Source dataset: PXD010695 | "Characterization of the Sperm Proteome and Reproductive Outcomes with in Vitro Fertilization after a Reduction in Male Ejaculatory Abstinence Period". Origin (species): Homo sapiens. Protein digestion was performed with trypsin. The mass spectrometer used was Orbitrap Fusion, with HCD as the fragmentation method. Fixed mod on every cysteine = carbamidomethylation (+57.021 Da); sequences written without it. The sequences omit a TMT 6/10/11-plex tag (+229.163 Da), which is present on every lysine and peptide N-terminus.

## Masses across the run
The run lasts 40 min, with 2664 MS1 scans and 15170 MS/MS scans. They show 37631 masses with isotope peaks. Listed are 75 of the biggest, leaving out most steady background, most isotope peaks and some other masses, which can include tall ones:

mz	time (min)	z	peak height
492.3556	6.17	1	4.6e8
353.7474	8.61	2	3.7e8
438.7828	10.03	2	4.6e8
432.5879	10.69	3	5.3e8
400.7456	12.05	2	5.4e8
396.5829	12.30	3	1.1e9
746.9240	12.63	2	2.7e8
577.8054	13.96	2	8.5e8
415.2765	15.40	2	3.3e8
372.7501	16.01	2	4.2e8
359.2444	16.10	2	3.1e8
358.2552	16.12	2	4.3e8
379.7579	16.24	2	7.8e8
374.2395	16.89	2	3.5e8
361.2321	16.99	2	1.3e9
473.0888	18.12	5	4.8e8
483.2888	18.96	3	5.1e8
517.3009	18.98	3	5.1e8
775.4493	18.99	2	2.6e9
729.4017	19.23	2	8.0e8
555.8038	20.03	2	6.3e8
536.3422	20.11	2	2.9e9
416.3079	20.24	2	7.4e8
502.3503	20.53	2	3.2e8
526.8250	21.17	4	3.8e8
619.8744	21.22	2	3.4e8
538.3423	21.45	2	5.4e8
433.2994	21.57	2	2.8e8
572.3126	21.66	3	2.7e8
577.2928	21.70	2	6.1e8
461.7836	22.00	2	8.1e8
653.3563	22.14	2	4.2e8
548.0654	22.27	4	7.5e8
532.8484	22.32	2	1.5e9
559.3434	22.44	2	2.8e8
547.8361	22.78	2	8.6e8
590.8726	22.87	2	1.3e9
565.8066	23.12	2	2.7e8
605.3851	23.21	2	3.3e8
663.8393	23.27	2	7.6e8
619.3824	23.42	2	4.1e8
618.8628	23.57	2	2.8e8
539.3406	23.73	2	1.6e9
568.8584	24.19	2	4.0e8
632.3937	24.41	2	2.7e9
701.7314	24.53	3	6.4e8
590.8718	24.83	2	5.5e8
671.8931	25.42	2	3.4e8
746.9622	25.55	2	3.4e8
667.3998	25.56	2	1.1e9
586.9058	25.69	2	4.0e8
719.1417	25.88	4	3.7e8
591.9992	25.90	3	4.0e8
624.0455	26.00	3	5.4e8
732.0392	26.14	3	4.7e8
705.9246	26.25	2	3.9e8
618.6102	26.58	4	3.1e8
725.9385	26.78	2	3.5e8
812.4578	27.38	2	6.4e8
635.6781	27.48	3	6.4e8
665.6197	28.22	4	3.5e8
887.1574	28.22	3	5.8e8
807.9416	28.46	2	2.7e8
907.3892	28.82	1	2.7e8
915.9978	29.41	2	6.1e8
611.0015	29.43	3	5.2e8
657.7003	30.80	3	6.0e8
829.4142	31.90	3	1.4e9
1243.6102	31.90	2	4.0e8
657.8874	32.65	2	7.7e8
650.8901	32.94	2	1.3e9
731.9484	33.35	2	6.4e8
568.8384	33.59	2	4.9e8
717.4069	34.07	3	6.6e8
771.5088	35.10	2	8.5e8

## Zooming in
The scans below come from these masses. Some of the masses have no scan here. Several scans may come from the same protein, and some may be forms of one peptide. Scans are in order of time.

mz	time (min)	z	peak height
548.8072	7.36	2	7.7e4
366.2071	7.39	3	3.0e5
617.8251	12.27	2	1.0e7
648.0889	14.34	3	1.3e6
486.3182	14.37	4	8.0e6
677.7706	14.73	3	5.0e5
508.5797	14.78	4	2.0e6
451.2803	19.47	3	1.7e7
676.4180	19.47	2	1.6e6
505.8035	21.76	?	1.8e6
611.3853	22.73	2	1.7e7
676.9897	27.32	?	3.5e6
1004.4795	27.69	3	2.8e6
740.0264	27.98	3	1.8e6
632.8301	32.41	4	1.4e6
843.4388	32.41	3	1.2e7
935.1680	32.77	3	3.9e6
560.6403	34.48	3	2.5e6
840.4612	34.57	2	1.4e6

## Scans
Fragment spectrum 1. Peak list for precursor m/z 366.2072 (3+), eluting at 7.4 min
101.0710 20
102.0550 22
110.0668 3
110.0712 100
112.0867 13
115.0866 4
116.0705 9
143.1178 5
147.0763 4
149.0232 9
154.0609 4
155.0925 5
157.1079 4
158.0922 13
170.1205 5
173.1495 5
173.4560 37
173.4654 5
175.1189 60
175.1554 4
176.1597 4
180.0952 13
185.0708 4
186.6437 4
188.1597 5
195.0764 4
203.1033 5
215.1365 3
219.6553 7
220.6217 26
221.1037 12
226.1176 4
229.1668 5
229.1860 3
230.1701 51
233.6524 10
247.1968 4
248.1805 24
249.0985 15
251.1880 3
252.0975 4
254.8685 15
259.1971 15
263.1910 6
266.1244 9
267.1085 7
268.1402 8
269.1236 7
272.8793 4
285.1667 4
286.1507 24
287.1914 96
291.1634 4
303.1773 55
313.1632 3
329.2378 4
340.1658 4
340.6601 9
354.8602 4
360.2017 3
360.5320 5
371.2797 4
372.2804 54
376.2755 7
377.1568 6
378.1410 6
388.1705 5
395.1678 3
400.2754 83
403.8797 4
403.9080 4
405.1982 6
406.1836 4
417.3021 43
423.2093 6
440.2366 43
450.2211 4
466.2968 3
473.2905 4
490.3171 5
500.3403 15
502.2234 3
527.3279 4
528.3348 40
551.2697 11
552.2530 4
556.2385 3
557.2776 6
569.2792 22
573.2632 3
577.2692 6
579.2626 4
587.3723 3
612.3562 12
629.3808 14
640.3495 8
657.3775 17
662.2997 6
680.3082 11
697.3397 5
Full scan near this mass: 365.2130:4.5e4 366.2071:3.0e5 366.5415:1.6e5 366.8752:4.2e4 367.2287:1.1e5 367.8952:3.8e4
Fragment ions: {"175.1189": "y1+", "303.1773": "y2+", "440.2366": "y3+", "220.6217": "y3++", "569.2792": "y4+", "697.3397": "y5+", "287.1914": "b1+", "400.2754": "b2+", "528.3348": "b3+", "657.3775": "b4+", "157.1079": "y1-H2O+", "158.0922": "y1-NH3+", "285.1667": "y2-H2O+", "286.1507": "y2-NH3+", "423.2093": "y3-NH3+", "551.2697": "y4-H2O+", "552.2530": "y4-NH3+", "680.3082": "y5-NH3+", "340.1658": "y5-H2O++", "340.6601": "y5-NH3++", "640.3495": "b4-NH3+", "259.1971": "a1+", "372.2804": "a2+", "500.3403": "a3+", "629.3808": "a4+", "360.2017": "precursor-H2O+++", "360.5320": "precursor-NH3+++", "249.0985": "int. EH-H2O", "266.1244": "int. HQ", "267.1085": "int. EH", "377.1568": "int. QEH-H2O", "395.1678": "int. QEH", "101.0710": "Imm-Q", "102.0550": "Imm-E", "110.0712": "Imm-H", "112.0867": "Imm-R-NH3", "230.1701": "intact tag"}
Top candidate: GLQEHQR (prob. 99%)
From: Mitochondrial inner membrane protein Mpv17 (MPV17, P39210)

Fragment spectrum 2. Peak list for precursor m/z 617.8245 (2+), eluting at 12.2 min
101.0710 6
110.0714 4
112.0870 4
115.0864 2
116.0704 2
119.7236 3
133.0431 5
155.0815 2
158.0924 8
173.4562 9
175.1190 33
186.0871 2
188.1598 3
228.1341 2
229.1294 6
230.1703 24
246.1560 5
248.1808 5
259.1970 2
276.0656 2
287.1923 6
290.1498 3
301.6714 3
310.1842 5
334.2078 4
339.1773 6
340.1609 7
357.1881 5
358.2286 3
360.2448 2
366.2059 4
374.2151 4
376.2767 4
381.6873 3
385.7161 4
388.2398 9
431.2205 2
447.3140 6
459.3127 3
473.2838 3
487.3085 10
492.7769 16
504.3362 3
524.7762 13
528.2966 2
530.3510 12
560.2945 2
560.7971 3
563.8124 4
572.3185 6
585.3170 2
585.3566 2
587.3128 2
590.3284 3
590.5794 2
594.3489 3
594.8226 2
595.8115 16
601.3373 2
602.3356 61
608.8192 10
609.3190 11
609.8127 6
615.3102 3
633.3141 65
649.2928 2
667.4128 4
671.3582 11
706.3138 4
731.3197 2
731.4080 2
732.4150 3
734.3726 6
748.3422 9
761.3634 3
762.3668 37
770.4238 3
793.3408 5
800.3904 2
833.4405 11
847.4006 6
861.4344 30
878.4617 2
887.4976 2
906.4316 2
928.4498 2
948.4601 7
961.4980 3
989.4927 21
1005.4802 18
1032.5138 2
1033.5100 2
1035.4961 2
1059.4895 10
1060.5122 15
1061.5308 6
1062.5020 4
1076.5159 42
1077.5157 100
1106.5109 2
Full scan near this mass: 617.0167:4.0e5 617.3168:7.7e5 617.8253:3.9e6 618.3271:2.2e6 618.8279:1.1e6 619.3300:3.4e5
Fragment ions: {"175.1190": "y1+", "246.1560": "y2+", "374.2151": "y3+", "473.2838": "y4+", "633.3141": "y5+", "748.3422": "y6+", "948.4601": "y8+", "287.1923": "b1+", "388.2398": "b2+", "487.3085": "b3+", "602.3356": "b4+", "762.3668": "b5+", "861.4344": "b6+", "989.4927": "b7+", "158.0924": "y1-NH3+", "229.1294": "y2-NH3+", "357.1881": "y3-NH3+", "731.3197": "y6-NH3+", "259.1970": "a1+", "360.2448": "a2+", "459.3127": "a3+", "734.3726": "a5+", "833.4405": "a6+", "961.4980": "a7+", "608.8192": "precursor-H2O++", "228.1341": "int. VQ", "276.0656": "int. DC", "101.0710": "Imm-Q", "112.0870": "Imm-R-NH3", "133.0431": "Imm-C(cam)", "230.1703": "intact tag", "609.3190": "precursor-H2O++ isotope"}
Top candidate: GTVDCVQAR (prob. 99%)
From: Programmed cell death protein 4 (PDCD4, Q53EL6)

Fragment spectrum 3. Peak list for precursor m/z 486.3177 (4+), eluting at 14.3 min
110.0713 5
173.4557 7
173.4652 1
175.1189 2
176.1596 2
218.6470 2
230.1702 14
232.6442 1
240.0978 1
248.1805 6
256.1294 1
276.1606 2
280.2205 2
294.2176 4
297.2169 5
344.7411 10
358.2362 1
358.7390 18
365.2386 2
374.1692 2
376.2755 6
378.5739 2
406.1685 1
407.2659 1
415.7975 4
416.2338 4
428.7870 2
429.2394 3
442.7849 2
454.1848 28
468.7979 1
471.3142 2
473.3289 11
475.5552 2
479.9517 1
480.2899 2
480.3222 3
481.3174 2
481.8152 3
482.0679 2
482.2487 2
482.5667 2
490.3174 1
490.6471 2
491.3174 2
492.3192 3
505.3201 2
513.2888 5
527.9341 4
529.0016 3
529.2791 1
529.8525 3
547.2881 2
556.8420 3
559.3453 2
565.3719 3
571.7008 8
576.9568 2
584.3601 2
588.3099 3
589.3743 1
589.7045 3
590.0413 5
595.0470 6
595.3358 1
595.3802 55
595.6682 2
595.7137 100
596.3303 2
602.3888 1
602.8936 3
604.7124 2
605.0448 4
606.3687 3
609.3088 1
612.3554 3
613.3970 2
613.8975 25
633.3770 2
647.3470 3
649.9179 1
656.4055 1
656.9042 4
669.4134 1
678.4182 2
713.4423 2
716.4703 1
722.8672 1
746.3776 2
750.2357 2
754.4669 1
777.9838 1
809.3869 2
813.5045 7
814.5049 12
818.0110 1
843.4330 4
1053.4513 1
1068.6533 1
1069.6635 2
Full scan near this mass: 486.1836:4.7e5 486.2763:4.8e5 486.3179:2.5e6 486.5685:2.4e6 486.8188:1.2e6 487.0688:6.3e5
Fragment ions: {"376.2755": "y1+", "473.3289": "y2+", "415.7975": "y3++", "480.3222": "y4++", "529.8525": "y5++", "565.3719": "y6++", "613.8975": "y7++", "678.4182": "y8++", "294.2176": "b1++", "716.4703": "b2+", "358.7390": "b2++", "407.2659": "b3++", "442.7849": "b4++", "492.3192": "b5++", "556.8420": "b6++", "490.6471": "b7+++", "471.3142": "y4-H2O++", "669.4134": "y8-H2O++", "481.8152": "precursor-H2O++++", "230.1702": "intact tag", "482.0679": "precursor-H2O++++ isotope"}
Top candidate: KEPAVEKPK (prob. 99%)
From: Neurofilament heavy polypeptide (NEFH, P12036)

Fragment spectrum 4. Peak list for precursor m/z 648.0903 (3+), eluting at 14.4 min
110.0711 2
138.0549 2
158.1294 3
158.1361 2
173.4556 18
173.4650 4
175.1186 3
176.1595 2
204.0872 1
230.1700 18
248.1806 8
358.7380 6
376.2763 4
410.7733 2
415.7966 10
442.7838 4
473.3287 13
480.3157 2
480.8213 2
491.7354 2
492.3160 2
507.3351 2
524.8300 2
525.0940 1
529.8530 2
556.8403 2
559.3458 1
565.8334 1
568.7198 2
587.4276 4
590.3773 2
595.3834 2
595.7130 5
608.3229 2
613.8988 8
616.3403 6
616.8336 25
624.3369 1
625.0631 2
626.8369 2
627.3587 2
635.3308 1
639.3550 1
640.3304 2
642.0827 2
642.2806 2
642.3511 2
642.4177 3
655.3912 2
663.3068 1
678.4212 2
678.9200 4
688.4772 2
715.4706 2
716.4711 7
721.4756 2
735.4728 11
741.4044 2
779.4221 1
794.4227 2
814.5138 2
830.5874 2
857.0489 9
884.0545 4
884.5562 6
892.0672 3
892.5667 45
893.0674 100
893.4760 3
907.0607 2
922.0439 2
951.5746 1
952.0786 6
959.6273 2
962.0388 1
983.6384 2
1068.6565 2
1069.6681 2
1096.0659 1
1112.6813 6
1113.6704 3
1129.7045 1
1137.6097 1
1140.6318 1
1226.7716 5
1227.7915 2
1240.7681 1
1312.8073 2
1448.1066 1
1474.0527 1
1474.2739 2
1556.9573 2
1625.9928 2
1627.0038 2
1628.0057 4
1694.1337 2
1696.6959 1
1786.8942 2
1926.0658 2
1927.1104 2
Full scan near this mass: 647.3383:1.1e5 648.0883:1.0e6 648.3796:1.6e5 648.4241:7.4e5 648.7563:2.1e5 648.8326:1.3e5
Same neutral mass as scan 3, in a different charge state and at about the same time. Recurring here: scan 3's b6++, y1+, y2+, y3++, y4++, y5++, y7++ and y8++.
Fragment ions: {"376.2763": "y1+", "473.3287": "y2+", "830.5874": "y3+", "415.7966": "y3++", "959.6273": "y4+", "480.3157": "y4++", "529.8530": "y5++", "1226.7716": "y7+", "613.8988": "y7++", "678.4212": "y8++", "587.4276": "b1+", "716.4711": "b2+", "358.7380": "b2++", "884.5562": "b4+", "442.7838": "b4++", "983.6384": "b5+", "492.3160": "b5++", "1112.6813": "b6+", "556.8403": "b6++", "735.4728": "b7++", "688.4772": "a2+", "642.0827": "precursor-H2O+++", "642.4177": "precursor-NH3+++", "230.1700": "intact tag", "480.8213": "y4++ isotope"}
Top candidate: KEPAVEKPK (prob. 99%)
From: Neurofilament heavy polypeptide (NEFH, P12036)

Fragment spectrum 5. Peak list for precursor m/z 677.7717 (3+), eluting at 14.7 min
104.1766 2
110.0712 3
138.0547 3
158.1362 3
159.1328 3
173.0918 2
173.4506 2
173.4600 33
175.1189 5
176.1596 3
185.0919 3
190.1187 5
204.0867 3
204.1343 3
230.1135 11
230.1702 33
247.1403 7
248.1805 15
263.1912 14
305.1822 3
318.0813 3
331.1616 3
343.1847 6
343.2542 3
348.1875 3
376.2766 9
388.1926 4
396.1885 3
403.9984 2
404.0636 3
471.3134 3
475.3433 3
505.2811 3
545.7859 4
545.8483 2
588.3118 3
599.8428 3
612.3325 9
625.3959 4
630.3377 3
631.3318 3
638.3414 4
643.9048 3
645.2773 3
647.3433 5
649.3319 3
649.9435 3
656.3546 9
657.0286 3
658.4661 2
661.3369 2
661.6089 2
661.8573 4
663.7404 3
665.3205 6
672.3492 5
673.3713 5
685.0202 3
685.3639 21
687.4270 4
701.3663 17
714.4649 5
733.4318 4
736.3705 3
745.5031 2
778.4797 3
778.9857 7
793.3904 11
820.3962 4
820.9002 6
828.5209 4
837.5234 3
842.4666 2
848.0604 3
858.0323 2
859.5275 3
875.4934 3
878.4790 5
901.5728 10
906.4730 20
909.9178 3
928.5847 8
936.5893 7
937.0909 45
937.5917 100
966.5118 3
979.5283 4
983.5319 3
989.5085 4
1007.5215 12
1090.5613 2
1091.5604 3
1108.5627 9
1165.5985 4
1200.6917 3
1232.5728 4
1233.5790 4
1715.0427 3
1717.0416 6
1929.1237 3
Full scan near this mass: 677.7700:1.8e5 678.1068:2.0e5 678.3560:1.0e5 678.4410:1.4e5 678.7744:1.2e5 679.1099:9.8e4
Fragment ions: {"376.2766": "y1+", "475.3433": "y2+", "733.4318": "y4+", "545.8483": "y5++", "643.9048": "y7++", "687.4270": "y8++", "658.4661": "b2+", "745.5031": "b3+", "471.3134": "b5++", "649.9435": "b6++", "714.4649": "b7++", "778.9857": "b8++", "828.5209": "b9++", "230.1702": "intact tag"}
Top candidate: AKSPVKEEVK (prob. 90%)
From: Neurofilament heavy polypeptide (NEFH, P12036)

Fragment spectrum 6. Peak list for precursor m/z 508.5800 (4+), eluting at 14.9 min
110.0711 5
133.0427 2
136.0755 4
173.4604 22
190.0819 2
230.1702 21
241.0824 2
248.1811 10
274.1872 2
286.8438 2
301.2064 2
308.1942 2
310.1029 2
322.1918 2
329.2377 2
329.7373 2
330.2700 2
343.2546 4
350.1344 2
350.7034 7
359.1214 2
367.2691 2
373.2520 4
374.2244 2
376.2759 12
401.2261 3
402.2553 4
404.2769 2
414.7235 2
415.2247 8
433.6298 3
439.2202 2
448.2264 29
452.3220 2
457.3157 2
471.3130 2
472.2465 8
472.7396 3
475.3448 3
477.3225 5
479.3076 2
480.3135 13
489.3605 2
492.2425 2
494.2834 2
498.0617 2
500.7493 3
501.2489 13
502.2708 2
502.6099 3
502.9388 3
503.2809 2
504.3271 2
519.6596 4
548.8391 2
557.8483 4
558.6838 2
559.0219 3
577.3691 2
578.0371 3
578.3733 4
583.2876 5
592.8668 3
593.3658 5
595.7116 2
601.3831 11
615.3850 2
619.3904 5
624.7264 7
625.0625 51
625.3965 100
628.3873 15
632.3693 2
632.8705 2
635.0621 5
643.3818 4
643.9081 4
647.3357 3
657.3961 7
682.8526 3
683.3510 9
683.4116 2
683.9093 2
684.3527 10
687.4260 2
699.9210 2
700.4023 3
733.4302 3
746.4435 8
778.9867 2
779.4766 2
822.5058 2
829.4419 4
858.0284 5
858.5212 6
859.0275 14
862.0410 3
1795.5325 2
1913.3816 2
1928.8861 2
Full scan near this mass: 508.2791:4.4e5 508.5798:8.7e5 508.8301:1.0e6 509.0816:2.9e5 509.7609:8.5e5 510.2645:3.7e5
Same neutral mass as scan 5, at another charge and at about the same time. Recurring here: scan 5's b5++, b8++, y1+, y2+, y4+, y7++ and y8++.
Fragment ions: {"376.2759": "y1+", "475.3448": "y2+", "733.4302": "y4+", "643.9081": "y7++", "687.4260": "y8++", "301.2064": "b1+", "329.7373": "b2++", "373.2520": "b3++", "471.3130": "b5++", "433.6298": "b6+++", "778.9867": "b8++", "519.6596": "b8+++", "504.3271": "precursor-NH3++++", "230.1702": "intact tag"}
Top candidate: AKSPVKEEVK (prob. 90%)
From: Neurofilament heavy polypeptide (NEFH, P12036)

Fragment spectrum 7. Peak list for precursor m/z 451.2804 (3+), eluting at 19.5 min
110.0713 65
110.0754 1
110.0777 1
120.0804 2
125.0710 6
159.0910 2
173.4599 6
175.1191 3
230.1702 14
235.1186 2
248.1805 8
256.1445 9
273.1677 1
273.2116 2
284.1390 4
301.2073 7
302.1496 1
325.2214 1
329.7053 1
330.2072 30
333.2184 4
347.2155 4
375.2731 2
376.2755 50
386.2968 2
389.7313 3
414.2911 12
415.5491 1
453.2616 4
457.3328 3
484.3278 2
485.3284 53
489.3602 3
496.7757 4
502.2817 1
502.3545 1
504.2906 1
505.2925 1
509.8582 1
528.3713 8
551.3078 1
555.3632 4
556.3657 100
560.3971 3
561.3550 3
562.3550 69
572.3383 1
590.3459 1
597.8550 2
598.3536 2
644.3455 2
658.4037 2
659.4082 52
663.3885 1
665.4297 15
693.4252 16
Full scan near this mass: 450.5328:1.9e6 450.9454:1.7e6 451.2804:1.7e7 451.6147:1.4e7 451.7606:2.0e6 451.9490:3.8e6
Fragment ions: {"376.2755": "y1+", "562.3550": "y2+", "659.4082": "y3+", "330.2072": "y3++", "301.2073": "b1+", "414.2911": "b2+", "485.3284": "b3+", "556.3657": "b4+", "693.4252": "b5+", "347.2155": "b5++", "273.1677": "y2-NH3++", "273.2116": "a1+", "386.2968": "a2+", "457.3328": "a3+", "528.3713": "a4+", "665.4297": "a5+", "235.1186": "int. HP", "256.1445": "int. PW-CO", "284.1390": "int. PW", "110.0713": "Imm-H", "159.0910": "Imm-W", "230.1702": "intact tag"}
Top candidate: ALAAHPWK (prob. 99%)
From: Mitochondrial inner membrane protein Mpv17 (MPV17, P39210)

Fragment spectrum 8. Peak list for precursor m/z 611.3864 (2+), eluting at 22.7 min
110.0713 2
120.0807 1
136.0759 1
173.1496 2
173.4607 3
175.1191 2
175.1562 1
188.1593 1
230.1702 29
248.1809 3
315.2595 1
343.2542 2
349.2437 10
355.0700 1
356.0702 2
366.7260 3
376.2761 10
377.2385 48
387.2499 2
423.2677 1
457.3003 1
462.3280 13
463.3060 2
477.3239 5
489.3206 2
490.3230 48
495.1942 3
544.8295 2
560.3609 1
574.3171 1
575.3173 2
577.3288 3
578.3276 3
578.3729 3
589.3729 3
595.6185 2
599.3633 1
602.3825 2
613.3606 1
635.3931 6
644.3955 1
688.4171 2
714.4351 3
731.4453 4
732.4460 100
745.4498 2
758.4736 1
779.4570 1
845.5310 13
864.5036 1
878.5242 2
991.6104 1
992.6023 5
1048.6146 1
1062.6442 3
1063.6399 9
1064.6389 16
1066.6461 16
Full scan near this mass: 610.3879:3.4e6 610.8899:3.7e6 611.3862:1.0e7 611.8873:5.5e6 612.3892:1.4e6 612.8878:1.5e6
Fragment ions: {"376.2761": "y1+", "477.3239": "y2+", "578.3729": "y3+", "635.3931": "y4+", "732.4460": "y5+", "366.7260": "y5++", "845.5310": "y6+", "423.2677": "y6++", "377.2385": "b1+", "490.3230": "b2+", "644.3955": "b4+", "745.4498": "b5+", "560.3609": "y3-H2O+", "714.4351": "y5-H2O+", "349.2437": "a1+", "462.3280": "a2+", "602.3825": "precursor-H2O++", "120.0807": "Imm-F", "230.1702": "intact tag"}
Top candidate: FIPGTTK (prob. 99%)
From: Mitochondrial inner membrane protein Mpv17 (MPV17, P39210)

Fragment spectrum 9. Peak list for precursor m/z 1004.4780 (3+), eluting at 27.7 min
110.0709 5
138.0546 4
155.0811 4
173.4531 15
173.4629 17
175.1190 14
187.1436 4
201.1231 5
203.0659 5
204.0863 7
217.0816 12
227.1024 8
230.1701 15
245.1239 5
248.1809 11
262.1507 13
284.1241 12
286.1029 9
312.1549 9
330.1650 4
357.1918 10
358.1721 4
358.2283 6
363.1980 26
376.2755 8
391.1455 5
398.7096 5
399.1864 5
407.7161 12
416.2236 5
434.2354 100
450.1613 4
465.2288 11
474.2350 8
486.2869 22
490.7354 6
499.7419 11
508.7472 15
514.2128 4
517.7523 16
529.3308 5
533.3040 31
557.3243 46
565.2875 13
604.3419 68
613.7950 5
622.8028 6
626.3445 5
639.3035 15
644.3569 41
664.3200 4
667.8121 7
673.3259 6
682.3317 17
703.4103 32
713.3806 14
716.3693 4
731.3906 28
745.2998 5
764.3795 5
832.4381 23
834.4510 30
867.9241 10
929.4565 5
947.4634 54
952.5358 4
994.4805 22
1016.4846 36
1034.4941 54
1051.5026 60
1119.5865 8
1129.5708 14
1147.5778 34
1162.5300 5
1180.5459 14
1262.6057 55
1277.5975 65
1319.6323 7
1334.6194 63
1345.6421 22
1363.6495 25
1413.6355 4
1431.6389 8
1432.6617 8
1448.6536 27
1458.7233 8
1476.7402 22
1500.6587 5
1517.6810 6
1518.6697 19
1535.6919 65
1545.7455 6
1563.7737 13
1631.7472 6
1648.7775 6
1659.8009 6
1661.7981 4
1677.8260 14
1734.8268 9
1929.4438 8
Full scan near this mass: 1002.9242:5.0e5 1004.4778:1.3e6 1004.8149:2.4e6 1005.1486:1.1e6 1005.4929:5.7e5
Fragment ions: {"175.1190": "y1+", "262.1507": "y2+", "363.1980": "y3+", "434.2354": "y4+", "533.3040": "y5+", "604.3419": "y6+", "703.4103": "y7+", "834.4510": "y8+", "994.4805": "y9+", "1051.5026": "y10+", "1180.5459": "y11+", "1277.5975": "y12+", "639.3035": "y12++", "1334.6194": "y13+", "667.8121": "y13++", "1448.6536": "y14+", "1535.6919": "y15+", "1648.7775": "y16+", "358.2283": "b2+", "486.2869": "b4+", "557.3243": "b5+", "644.3569": "b6+", "731.3906": "b7+", "832.4381": "b8+", "947.4634": "b9+", "1034.4941": "b10+", "1147.5778": "b11+", "1262.6057": "b12+", "1363.6495": "b13+", "1476.7402": "b14+", "1563.7737": "b15+", "1677.8260": "b16+", "1734.8268": "b17+", "245.1239": "y2-NH3+", "416.2236": "y4-H2O+", "1162.5300": "y11-H2O+", "1431.6389": "y14-NH3+", "1517.6810": "y15-H2O+", "1518.6697": "y15-NH3+", "1631.7472": "y16-NH3+", "626.3445": "b6-H2O+", "713.3806": "b7-H2O+", "929.4565": "b9-H2O+", "1016.4846": "b10-H2O+", "1129.5708": "b11-H2O+", "1345.6421": "b13-H2O+", "1458.7233": "b14-H2O+", "1545.7455": "b15-H2O+", "1659.8009": "b16-H2O+", "529.3308": "a5+", "1119.5865": "a11+", "155.0811": "int. GP", "201.1231": "int. SL", "203.0659": "int. DS", "217.0816": "int. TD", "227.1024": "int. PE", "284.1241": "int. GPE", "312.1549": "int. LDT-H2O", "330.1650": "int. LDT", "391.1455": "int. CMV", "230.1701": "intact tag"}
Top candidate: GAGAASSTDSLDTLSNGPEGCMVAVATSR (prob. 99%)
From: Neurofilament heavy polypeptide (NEFH, P12036)

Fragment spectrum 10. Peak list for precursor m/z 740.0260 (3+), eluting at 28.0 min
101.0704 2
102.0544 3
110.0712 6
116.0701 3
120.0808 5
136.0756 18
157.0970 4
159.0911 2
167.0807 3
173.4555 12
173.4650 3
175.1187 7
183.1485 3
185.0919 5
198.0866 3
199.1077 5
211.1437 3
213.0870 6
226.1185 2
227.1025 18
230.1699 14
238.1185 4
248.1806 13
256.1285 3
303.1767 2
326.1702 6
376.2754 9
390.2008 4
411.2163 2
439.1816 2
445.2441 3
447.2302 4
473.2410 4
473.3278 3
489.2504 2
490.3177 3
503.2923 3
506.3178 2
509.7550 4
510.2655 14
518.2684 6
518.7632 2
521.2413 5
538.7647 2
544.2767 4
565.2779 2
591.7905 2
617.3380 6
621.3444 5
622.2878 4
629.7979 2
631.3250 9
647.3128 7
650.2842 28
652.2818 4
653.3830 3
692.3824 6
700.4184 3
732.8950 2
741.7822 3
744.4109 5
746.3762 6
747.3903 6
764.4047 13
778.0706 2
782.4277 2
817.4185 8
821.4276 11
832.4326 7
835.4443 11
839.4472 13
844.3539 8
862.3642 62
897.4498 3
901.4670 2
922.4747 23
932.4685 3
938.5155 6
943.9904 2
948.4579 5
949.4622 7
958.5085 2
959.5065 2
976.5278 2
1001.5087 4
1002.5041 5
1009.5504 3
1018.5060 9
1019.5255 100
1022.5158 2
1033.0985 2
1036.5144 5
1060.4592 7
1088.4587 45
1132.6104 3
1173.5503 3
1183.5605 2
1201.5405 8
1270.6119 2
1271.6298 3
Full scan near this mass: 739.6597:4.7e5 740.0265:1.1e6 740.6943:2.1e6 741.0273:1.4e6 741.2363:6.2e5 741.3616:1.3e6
Fragment ions: {"175.1187": "y1+", "447.2302": "y4+", "518.2684": "y5+", "647.3128": "y6+", "746.3762": "y7+", "817.4185": "y8+", "948.4579": "y9+", "591.7905": "y11++", "506.3178": "b2+", "621.3444": "b3+", "692.3824": "b4+", "821.4276": "b5+", "1036.5144": "b7+", "1270.6119": "b9+", "932.4685": "b6-NH3+", "1018.5060": "b7-H2O+", "101.0704": "Imm-Q", "102.0544": "Imm-E", "136.0756": "Imm-Y", "230.1699": "intact tag"}
Top candidate: YLDAEQSYAMAVEAGQSR (prob. 90%)
From: Regulator of MON1-CCZ1 complex (RMC1, Q96DM3)

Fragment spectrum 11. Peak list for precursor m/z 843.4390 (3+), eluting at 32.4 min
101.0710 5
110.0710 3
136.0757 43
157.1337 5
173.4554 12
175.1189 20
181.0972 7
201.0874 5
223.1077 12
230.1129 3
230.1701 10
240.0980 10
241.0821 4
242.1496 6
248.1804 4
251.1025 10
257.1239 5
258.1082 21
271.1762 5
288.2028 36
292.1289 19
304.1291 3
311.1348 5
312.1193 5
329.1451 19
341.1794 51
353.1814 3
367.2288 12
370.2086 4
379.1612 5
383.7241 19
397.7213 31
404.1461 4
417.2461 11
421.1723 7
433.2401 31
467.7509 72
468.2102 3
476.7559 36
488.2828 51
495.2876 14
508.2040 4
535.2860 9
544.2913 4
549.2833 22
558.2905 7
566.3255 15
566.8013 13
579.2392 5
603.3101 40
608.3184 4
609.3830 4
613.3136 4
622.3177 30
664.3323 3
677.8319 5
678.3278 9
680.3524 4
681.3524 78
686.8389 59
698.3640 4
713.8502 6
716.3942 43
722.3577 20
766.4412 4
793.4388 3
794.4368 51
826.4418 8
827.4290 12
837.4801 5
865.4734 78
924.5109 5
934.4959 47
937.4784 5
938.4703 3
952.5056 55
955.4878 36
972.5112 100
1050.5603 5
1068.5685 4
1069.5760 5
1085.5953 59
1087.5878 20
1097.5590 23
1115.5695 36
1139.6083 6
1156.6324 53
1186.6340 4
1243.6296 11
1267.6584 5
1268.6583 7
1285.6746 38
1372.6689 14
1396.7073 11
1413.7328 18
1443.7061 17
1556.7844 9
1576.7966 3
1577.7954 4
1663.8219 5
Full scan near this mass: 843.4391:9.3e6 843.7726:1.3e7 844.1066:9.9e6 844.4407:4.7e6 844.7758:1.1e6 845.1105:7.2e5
Fragment ions: {"175.1189": "y1+", "288.2028": "y2+", "417.2461": "y3+", "488.2828": "y4+", "603.3101": "y5+", "716.3942": "y6+", "972.5112": "y8+", "1085.5953": "y9+", "1156.6324": "y10+", "1285.6746": "y11+", "1413.7328": "y12+", "1576.7966": "y13+", "1663.8219": "y14+", "367.2288": "b1+", "495.2876": "b2+", "566.3255": "b3+", "681.3524": "b4+", "341.1794": "b4++", "794.4368": "b5+", "397.7213": "b5++", "865.4734": "b6+", "433.2401": "b6++", "952.5056": "b7+", "476.7559": "b7++", "1115.5695": "b8+", "558.2905": "b8++", "1243.6296": "b9+", "622.3177": "b9++", "1372.6689": "b10+", "686.8389": "b10++", "1443.7061": "b11+", "722.3577": "b11++", "1556.7844": "b12+", "271.1762": "y2-NH3+", "826.4418": "y7-H2O+", "827.4290": "y7-NH3+", "955.4878": "y8-NH3+", "1068.5685": "y9-NH3+", "1139.6083": "y10-NH3+", "1267.6584": "y11-H2O+", "1268.6583": "y11-NH3+", "1396.7073": "y12-NH3+", "698.3640": "y12-H2O++", "934.4959": "b7-H2O+", "467.7509": "b7-H2O++", "1097.5590": "b8-H2O+", "549.2833": "b8-H2O++", "613.3136": "b9-H2O++", "677.8319": "b10-H2O++", "678.3278": "b10-NH3++", "713.8502": "b11-NH3++", "766.4412": "a5+", "837.4801": "a6+", "924.5109": "a7+", "201.0874": "int. EA", "223.1077": "int. SY-CO", "230.1129": "int. QE-CO", "240.0980": "int. QE-H2O", "242.1496": "int. IQ", "251.1025": "int. SY", "257.1239": "int. QQ", "258.1082": "int. QE", "292.1289": "int. YQ", "311.1348": "int. QEA-H2O", "329.1451": "int. QEA", "370.2086": "int. IQQ", "379.1612": "int. SYQ", "421.1723": "int. YQE", "508.2040": "int. SYQE", "101.0710": "Imm-Q", "110.0710": "Imm-H", "136.0757": "Imm-Y", "230.1701": "intact tag", "1069.5760": "y9-NH3+ isotope", "1577.7954": "y13+ isotope"}
Top candidate: HQADIASYQEAIQQLDAELR (prob. 99%)
From: Neurofilament heavy polypeptide (NEFH, P12036)

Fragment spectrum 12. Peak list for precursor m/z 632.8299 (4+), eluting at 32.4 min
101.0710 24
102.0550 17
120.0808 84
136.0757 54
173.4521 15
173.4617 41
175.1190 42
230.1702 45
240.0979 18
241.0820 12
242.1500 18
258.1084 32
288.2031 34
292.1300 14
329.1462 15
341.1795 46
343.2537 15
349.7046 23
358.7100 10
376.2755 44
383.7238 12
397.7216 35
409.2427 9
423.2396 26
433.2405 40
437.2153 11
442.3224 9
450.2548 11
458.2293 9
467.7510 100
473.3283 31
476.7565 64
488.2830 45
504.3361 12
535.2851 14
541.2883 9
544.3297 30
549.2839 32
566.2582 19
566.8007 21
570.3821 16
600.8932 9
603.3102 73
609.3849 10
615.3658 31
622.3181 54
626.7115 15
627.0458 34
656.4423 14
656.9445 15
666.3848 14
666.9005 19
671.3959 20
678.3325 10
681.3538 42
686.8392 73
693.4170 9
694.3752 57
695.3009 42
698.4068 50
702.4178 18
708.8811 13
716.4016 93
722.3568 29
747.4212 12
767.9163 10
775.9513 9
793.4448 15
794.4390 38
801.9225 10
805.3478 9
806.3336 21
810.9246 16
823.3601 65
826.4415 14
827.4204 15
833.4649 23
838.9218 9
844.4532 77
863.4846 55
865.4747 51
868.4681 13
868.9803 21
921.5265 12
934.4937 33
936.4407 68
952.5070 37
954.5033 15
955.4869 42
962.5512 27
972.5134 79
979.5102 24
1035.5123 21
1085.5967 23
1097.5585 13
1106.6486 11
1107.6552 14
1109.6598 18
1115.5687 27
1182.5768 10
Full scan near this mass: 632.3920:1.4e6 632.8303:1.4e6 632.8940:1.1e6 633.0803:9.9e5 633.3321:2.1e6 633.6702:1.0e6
Same neutral mass as scan 11, at another charge and at about the same time. Recurring here: that scan's b11++, y1+, y2+, y4+, y5+, y6+, y8+ and y9+.
Fragment ions: {"175.1190": "y1+", "288.2031": "y2+", "488.2830": "y4+", "603.3102": "y5+", "716.4016": "y6+", "844.4532": "y7+", "972.5134": "y8+", "1085.5967": "y9+", "681.3538": "b4+", "341.1795": "b4++", "794.4390": "b5+", "397.7216": "b5++", "865.4747": "b6+", "433.2405": "b6++", "952.5070": "b7+", "476.7565": "b7++", "1115.5687": "b8+", "622.3181": "b9++", "686.8392": "b10++", "722.3568": "b11++", "826.4415": "y7-H2O+", "827.4204": "y7-NH3+", "954.5033": "y8-H2O+", "955.4869": "y8-NH3+", "934.4937": "b7-H2O+", "467.7510": "b7-H2O++", "1097.5585": "b8-H2O+", "549.2839": "b8-H2O++", "678.3325": "b10-NH3++", "240.0979": "int. QE-H2O", "242.1500": "int. IQ", "258.1084": "int. QE", "292.1300": "int. YQ", "329.1462": "int. QEA", "101.0710": "Imm-Q", "102.0550": "Imm-E", "136.0757": "Imm-Y", "230.1702": "intact tag"}
Top candidate: HQADIASYQEAIQQLDAELR (prob. 99%)
From: Neurofilament heavy polypeptide (NEFH, P12036)

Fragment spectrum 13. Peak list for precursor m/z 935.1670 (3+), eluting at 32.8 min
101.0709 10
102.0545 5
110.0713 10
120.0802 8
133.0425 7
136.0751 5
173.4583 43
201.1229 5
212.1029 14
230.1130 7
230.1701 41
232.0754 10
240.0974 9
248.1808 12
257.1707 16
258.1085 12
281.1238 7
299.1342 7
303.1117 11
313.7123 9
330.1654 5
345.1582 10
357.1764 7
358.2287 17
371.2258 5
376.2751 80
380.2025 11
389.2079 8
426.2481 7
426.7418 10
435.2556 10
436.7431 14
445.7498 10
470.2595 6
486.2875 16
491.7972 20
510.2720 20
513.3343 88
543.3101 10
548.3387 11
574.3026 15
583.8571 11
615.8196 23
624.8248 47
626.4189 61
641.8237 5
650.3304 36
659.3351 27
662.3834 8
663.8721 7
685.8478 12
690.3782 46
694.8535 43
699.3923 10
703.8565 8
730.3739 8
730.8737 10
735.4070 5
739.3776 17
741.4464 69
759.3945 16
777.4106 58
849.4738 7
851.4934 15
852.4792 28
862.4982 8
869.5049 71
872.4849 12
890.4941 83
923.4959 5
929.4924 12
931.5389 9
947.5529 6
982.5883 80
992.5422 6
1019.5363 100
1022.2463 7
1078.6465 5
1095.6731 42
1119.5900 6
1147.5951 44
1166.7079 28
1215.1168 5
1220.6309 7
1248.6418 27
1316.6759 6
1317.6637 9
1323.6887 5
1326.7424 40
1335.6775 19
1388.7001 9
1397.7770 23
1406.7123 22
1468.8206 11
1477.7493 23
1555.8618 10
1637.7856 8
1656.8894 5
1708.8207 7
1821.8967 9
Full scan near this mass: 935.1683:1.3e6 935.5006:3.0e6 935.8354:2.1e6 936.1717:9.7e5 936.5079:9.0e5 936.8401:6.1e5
Fragment ions: {"376.2751": "y1+", "513.3343": "y2+", "257.1707": "y2++", "626.4189": "y3+", "313.7123": "y3++", "741.4464": "y4+", "371.2258": "y4++", "869.5049": "y5+", "435.2556": "y5++", "982.5883": "y6+", "491.7972": "y6++", "1095.6731": "y7+", "548.3387": "y7++", "1166.7079": "y8+", "583.8571": "y8++", "1326.7424": "y9+", "663.8721": "y9++", "1397.7770": "y10+", "699.3923": "y10++", "1468.8206": "y11+", "1656.8894": "y13+", "358.2287": "b1+", "486.2875": "b2+", "543.3101": "b3+", "690.3782": "b4+", "777.4106": "b5+", "890.4941": "b6+", "1019.5363": "b7+", "1147.5951": "b8+", "1248.6418": "b9+", "1335.6775": "b10+", "1406.7123": "b11+", "1477.7493": "b12+", "1637.7856": "b13+", "1708.8207": "b14+", "1821.8967": "b15+", "851.4934": "y5-H2O+", "852.4792": "y5-NH3+", "426.2481": "y5-H2O++", "426.7418": "y5-NH3++", "1078.6465": "y7-NH3+", "1215.1168": "y20-NH3++", "759.3945": "b5-H2O+", "872.4849": "b6-H2O+", "1317.6637": "b10-H2O+", "1388.7001": "b11-H2O+", "662.3834": "a4+", "862.4982": "a6+", "929.4924": "precursor-NH3+++", "201.1229": "int. SL", "212.1029": "int. QT-H2O", "230.1130": "int. QT", "232.0754": "int. AC", "240.0974": "int. EQ-H2O", "258.1085": "int. EQ", "303.1117": "int. AAC", "330.1654": "int. SLE", "345.1582": "int. CAL", "357.1764": "int. LQD", "470.2595": "int. LLQD", "101.0709": "Imm-Q", "102.0545": "Imm-E", "110.0713": "Imm-H", "120.0802": "Imm-F", "133.0425": "Imm-C(cam)", "230.1701": "intact tag"}
Top candidate: QQGFSLEQTSAACALLQDLHK (prob. 99%)
From: Cilia- and flagella-associated protein 119 (CFAP119, A1A4V9)

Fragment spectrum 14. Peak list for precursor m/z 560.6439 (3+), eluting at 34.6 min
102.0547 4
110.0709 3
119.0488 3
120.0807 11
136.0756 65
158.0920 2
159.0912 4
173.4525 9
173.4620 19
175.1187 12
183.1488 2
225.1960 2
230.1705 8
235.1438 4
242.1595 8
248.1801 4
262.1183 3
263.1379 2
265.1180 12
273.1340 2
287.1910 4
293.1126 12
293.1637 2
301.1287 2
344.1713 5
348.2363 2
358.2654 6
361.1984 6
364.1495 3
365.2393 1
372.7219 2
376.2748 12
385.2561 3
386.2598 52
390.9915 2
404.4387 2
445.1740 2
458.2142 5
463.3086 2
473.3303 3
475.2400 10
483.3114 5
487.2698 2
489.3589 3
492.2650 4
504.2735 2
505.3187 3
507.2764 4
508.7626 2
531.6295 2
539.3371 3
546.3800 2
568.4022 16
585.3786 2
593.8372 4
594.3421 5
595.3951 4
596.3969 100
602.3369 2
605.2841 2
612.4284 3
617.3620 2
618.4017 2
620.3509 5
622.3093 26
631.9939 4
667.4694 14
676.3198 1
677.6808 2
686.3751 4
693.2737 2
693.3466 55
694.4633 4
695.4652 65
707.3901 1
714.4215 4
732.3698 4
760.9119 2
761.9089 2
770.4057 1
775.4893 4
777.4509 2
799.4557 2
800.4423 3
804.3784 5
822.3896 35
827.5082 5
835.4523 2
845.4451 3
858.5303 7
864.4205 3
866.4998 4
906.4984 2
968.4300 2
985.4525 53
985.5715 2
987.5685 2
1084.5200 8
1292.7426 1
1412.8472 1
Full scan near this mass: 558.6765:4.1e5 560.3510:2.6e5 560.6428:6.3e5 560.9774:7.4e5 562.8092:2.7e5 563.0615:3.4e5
Fragment ions: {"175.1187": "y1+", "361.1984": "y2+", "475.2400": "y3+", "622.3093": "y4+", "693.3466": "y5+", "822.3896": "y6+", "985.4525": "y7+", "1084.5200": "y8+", "287.1910": "b1+", "386.2598": "b2+", "483.3114": "b3+", "596.3969": "b4+", "695.4652": "b5+", "858.5303": "b6+", "987.5685": "b7+", "158.0920": "y1-NH3+", "344.1713": "y2-NH3+", "458.2142": "y3-NH3+", "605.2841": "y4-NH3+", "676.3198": "y5-NH3+", "804.3784": "y6-H2O+", "968.4300": "y7-NH3+", "358.2654": "a2+", "568.4022": "a4+", "667.4694": "a5+", "235.1438": "int. VY-CO", "262.1183": "int. FN", "263.1379": "int. VY", "265.1180": "int. YE-CO", "273.1340": "int. NW-CO", "293.1126": "int. YE", "301.1287": "int. NW", "364.1495": "int. YEA", "102.0547": "Imm-E", "120.0807": "Imm-F", "136.0756": "Imm-Y", "159.0912": "Imm-W", "230.1705": "intact tag"}
Top candidate: GVPLVYEAFNWR (prob. 99%)
From: Phosphoenolpyruvate carboxykinase [GTP], mitochondrial (PCK2, Q16822)

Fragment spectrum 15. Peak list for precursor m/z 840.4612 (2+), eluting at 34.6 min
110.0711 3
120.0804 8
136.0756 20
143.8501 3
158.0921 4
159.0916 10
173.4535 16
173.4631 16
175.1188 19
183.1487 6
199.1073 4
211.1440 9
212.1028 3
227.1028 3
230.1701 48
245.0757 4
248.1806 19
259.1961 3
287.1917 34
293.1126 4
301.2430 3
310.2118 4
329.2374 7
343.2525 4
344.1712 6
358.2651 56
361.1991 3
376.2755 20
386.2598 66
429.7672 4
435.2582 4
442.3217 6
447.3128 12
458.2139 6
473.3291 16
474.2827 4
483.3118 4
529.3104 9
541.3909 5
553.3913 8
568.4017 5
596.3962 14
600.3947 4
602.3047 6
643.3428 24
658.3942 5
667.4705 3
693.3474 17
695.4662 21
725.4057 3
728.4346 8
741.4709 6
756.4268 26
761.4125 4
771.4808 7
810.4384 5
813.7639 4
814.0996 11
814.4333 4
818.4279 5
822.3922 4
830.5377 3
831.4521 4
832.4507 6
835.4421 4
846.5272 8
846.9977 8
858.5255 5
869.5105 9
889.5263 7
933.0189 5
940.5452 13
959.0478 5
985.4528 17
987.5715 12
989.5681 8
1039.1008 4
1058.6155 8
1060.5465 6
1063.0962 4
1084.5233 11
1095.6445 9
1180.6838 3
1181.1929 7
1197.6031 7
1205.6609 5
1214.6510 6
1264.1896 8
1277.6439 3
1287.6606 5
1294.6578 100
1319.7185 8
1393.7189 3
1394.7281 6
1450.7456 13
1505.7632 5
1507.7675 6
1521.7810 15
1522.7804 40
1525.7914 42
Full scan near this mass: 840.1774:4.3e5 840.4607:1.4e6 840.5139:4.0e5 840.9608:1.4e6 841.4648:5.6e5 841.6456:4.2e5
Same neutral mass as scan 14, at another charge and at about the same time. The peaks in common include that scan's b6+, b7+, y1+, y2+, y5+, y6+, y7+ and y8+.
Fragment ions: {"175.1188": "y1+", "361.1991": "y2+", "693.3474": "y5+", "822.3922": "y6+", "985.4528": "y7+", "1084.5233": "y8+", "1197.6031": "y9+", "1294.6578": "y10+", "1393.7189": "y11+", "287.1917": "b1+", "386.2598": "b2+", "483.3118": "b3+", "596.3962": "b4+", "695.4662": "b5+", "858.5255": "b6+", "987.5715": "b7+", "1058.6155": "b8+", "1319.7185": "b10+", "158.0921": "y1-NH3+", "344.1712": "y2-NH3+", "458.2139": "y3-NH3+", "259.1961": "a1+", "358.2651": "a2+", "568.4017": "a4+", "667.4705": "a5+", "830.5377": "a6+", "831.4521": "precursor-H2O++", "183.1487": "int. PL-CO", "211.1440": "int. PL", "293.1126": "int. YE", "310.2118": "int. VPL", "120.0804": "Imm-F", "136.0756": "Imm-Y", "159.0916": "Imm-W", "230.1701": "intact tag"}
Top candidate: GVPLVYEAFNWR (prob. 99%)
From: Phosphoenolpyruvate carboxykinase [GTP], mitochondrial (PCK2, Q16822)

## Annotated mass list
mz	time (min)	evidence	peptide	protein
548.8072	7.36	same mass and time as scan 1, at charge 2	GLQEHQR	MPV17
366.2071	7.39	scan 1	GLQEHQR	MPV17
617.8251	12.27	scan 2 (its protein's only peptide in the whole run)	GTVDCVQAR	PDCD4 (rests on one peptide)
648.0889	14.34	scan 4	KEPAVEKPK	NEFH
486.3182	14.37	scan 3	KEPAVEKPK	NEFH
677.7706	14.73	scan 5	AKSPVKEEVK	NEFH
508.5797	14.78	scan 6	AKSPVKEEVK	NEFH
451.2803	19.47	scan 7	ALAAHPWK	MPV17
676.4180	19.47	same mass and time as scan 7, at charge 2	ALAAHPWK	MPV17
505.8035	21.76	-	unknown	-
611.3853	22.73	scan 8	FIPGTTK	MPV17
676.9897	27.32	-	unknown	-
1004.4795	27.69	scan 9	GAGAASSTDSLDTLSNGPEGCMVAVATSR	NEFH
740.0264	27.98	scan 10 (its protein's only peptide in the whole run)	YLDAEQSYAMAVEAGQSR	RMC1 (rests on one peptide)
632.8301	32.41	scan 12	HQADIASYQEAIQQLDAELR	NEFH
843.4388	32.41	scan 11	HQADIASYQEAIQQLDAELR	NEFH
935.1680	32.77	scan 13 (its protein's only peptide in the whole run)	QQGFSLEQTSAACALLQDLHK	CFAP119 (rests on one peptide)
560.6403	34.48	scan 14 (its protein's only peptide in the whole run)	GVPLVYEAFNWR	PCK2 (rests on one peptide)
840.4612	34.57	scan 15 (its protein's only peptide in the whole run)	GVPLVYEAFNWR	PCK2 (rests on one peptide)

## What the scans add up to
- Scans 1, 7 and 8: 3 peptides of Mitochondrial inner membrane protein Mpv17 (MPV17, P39210). These scans cover residues 10-17, 42-48 and 76-82 of its 176 residues.
- Scans 3, 4, 5, 6, 9, 11 and 12: 4 peptides of Neurofilament heavy polypeptide (NEFH, P12036). These scans cover residues 67-95, 353-372, 785-794 and 878-886 of its 1020 residues.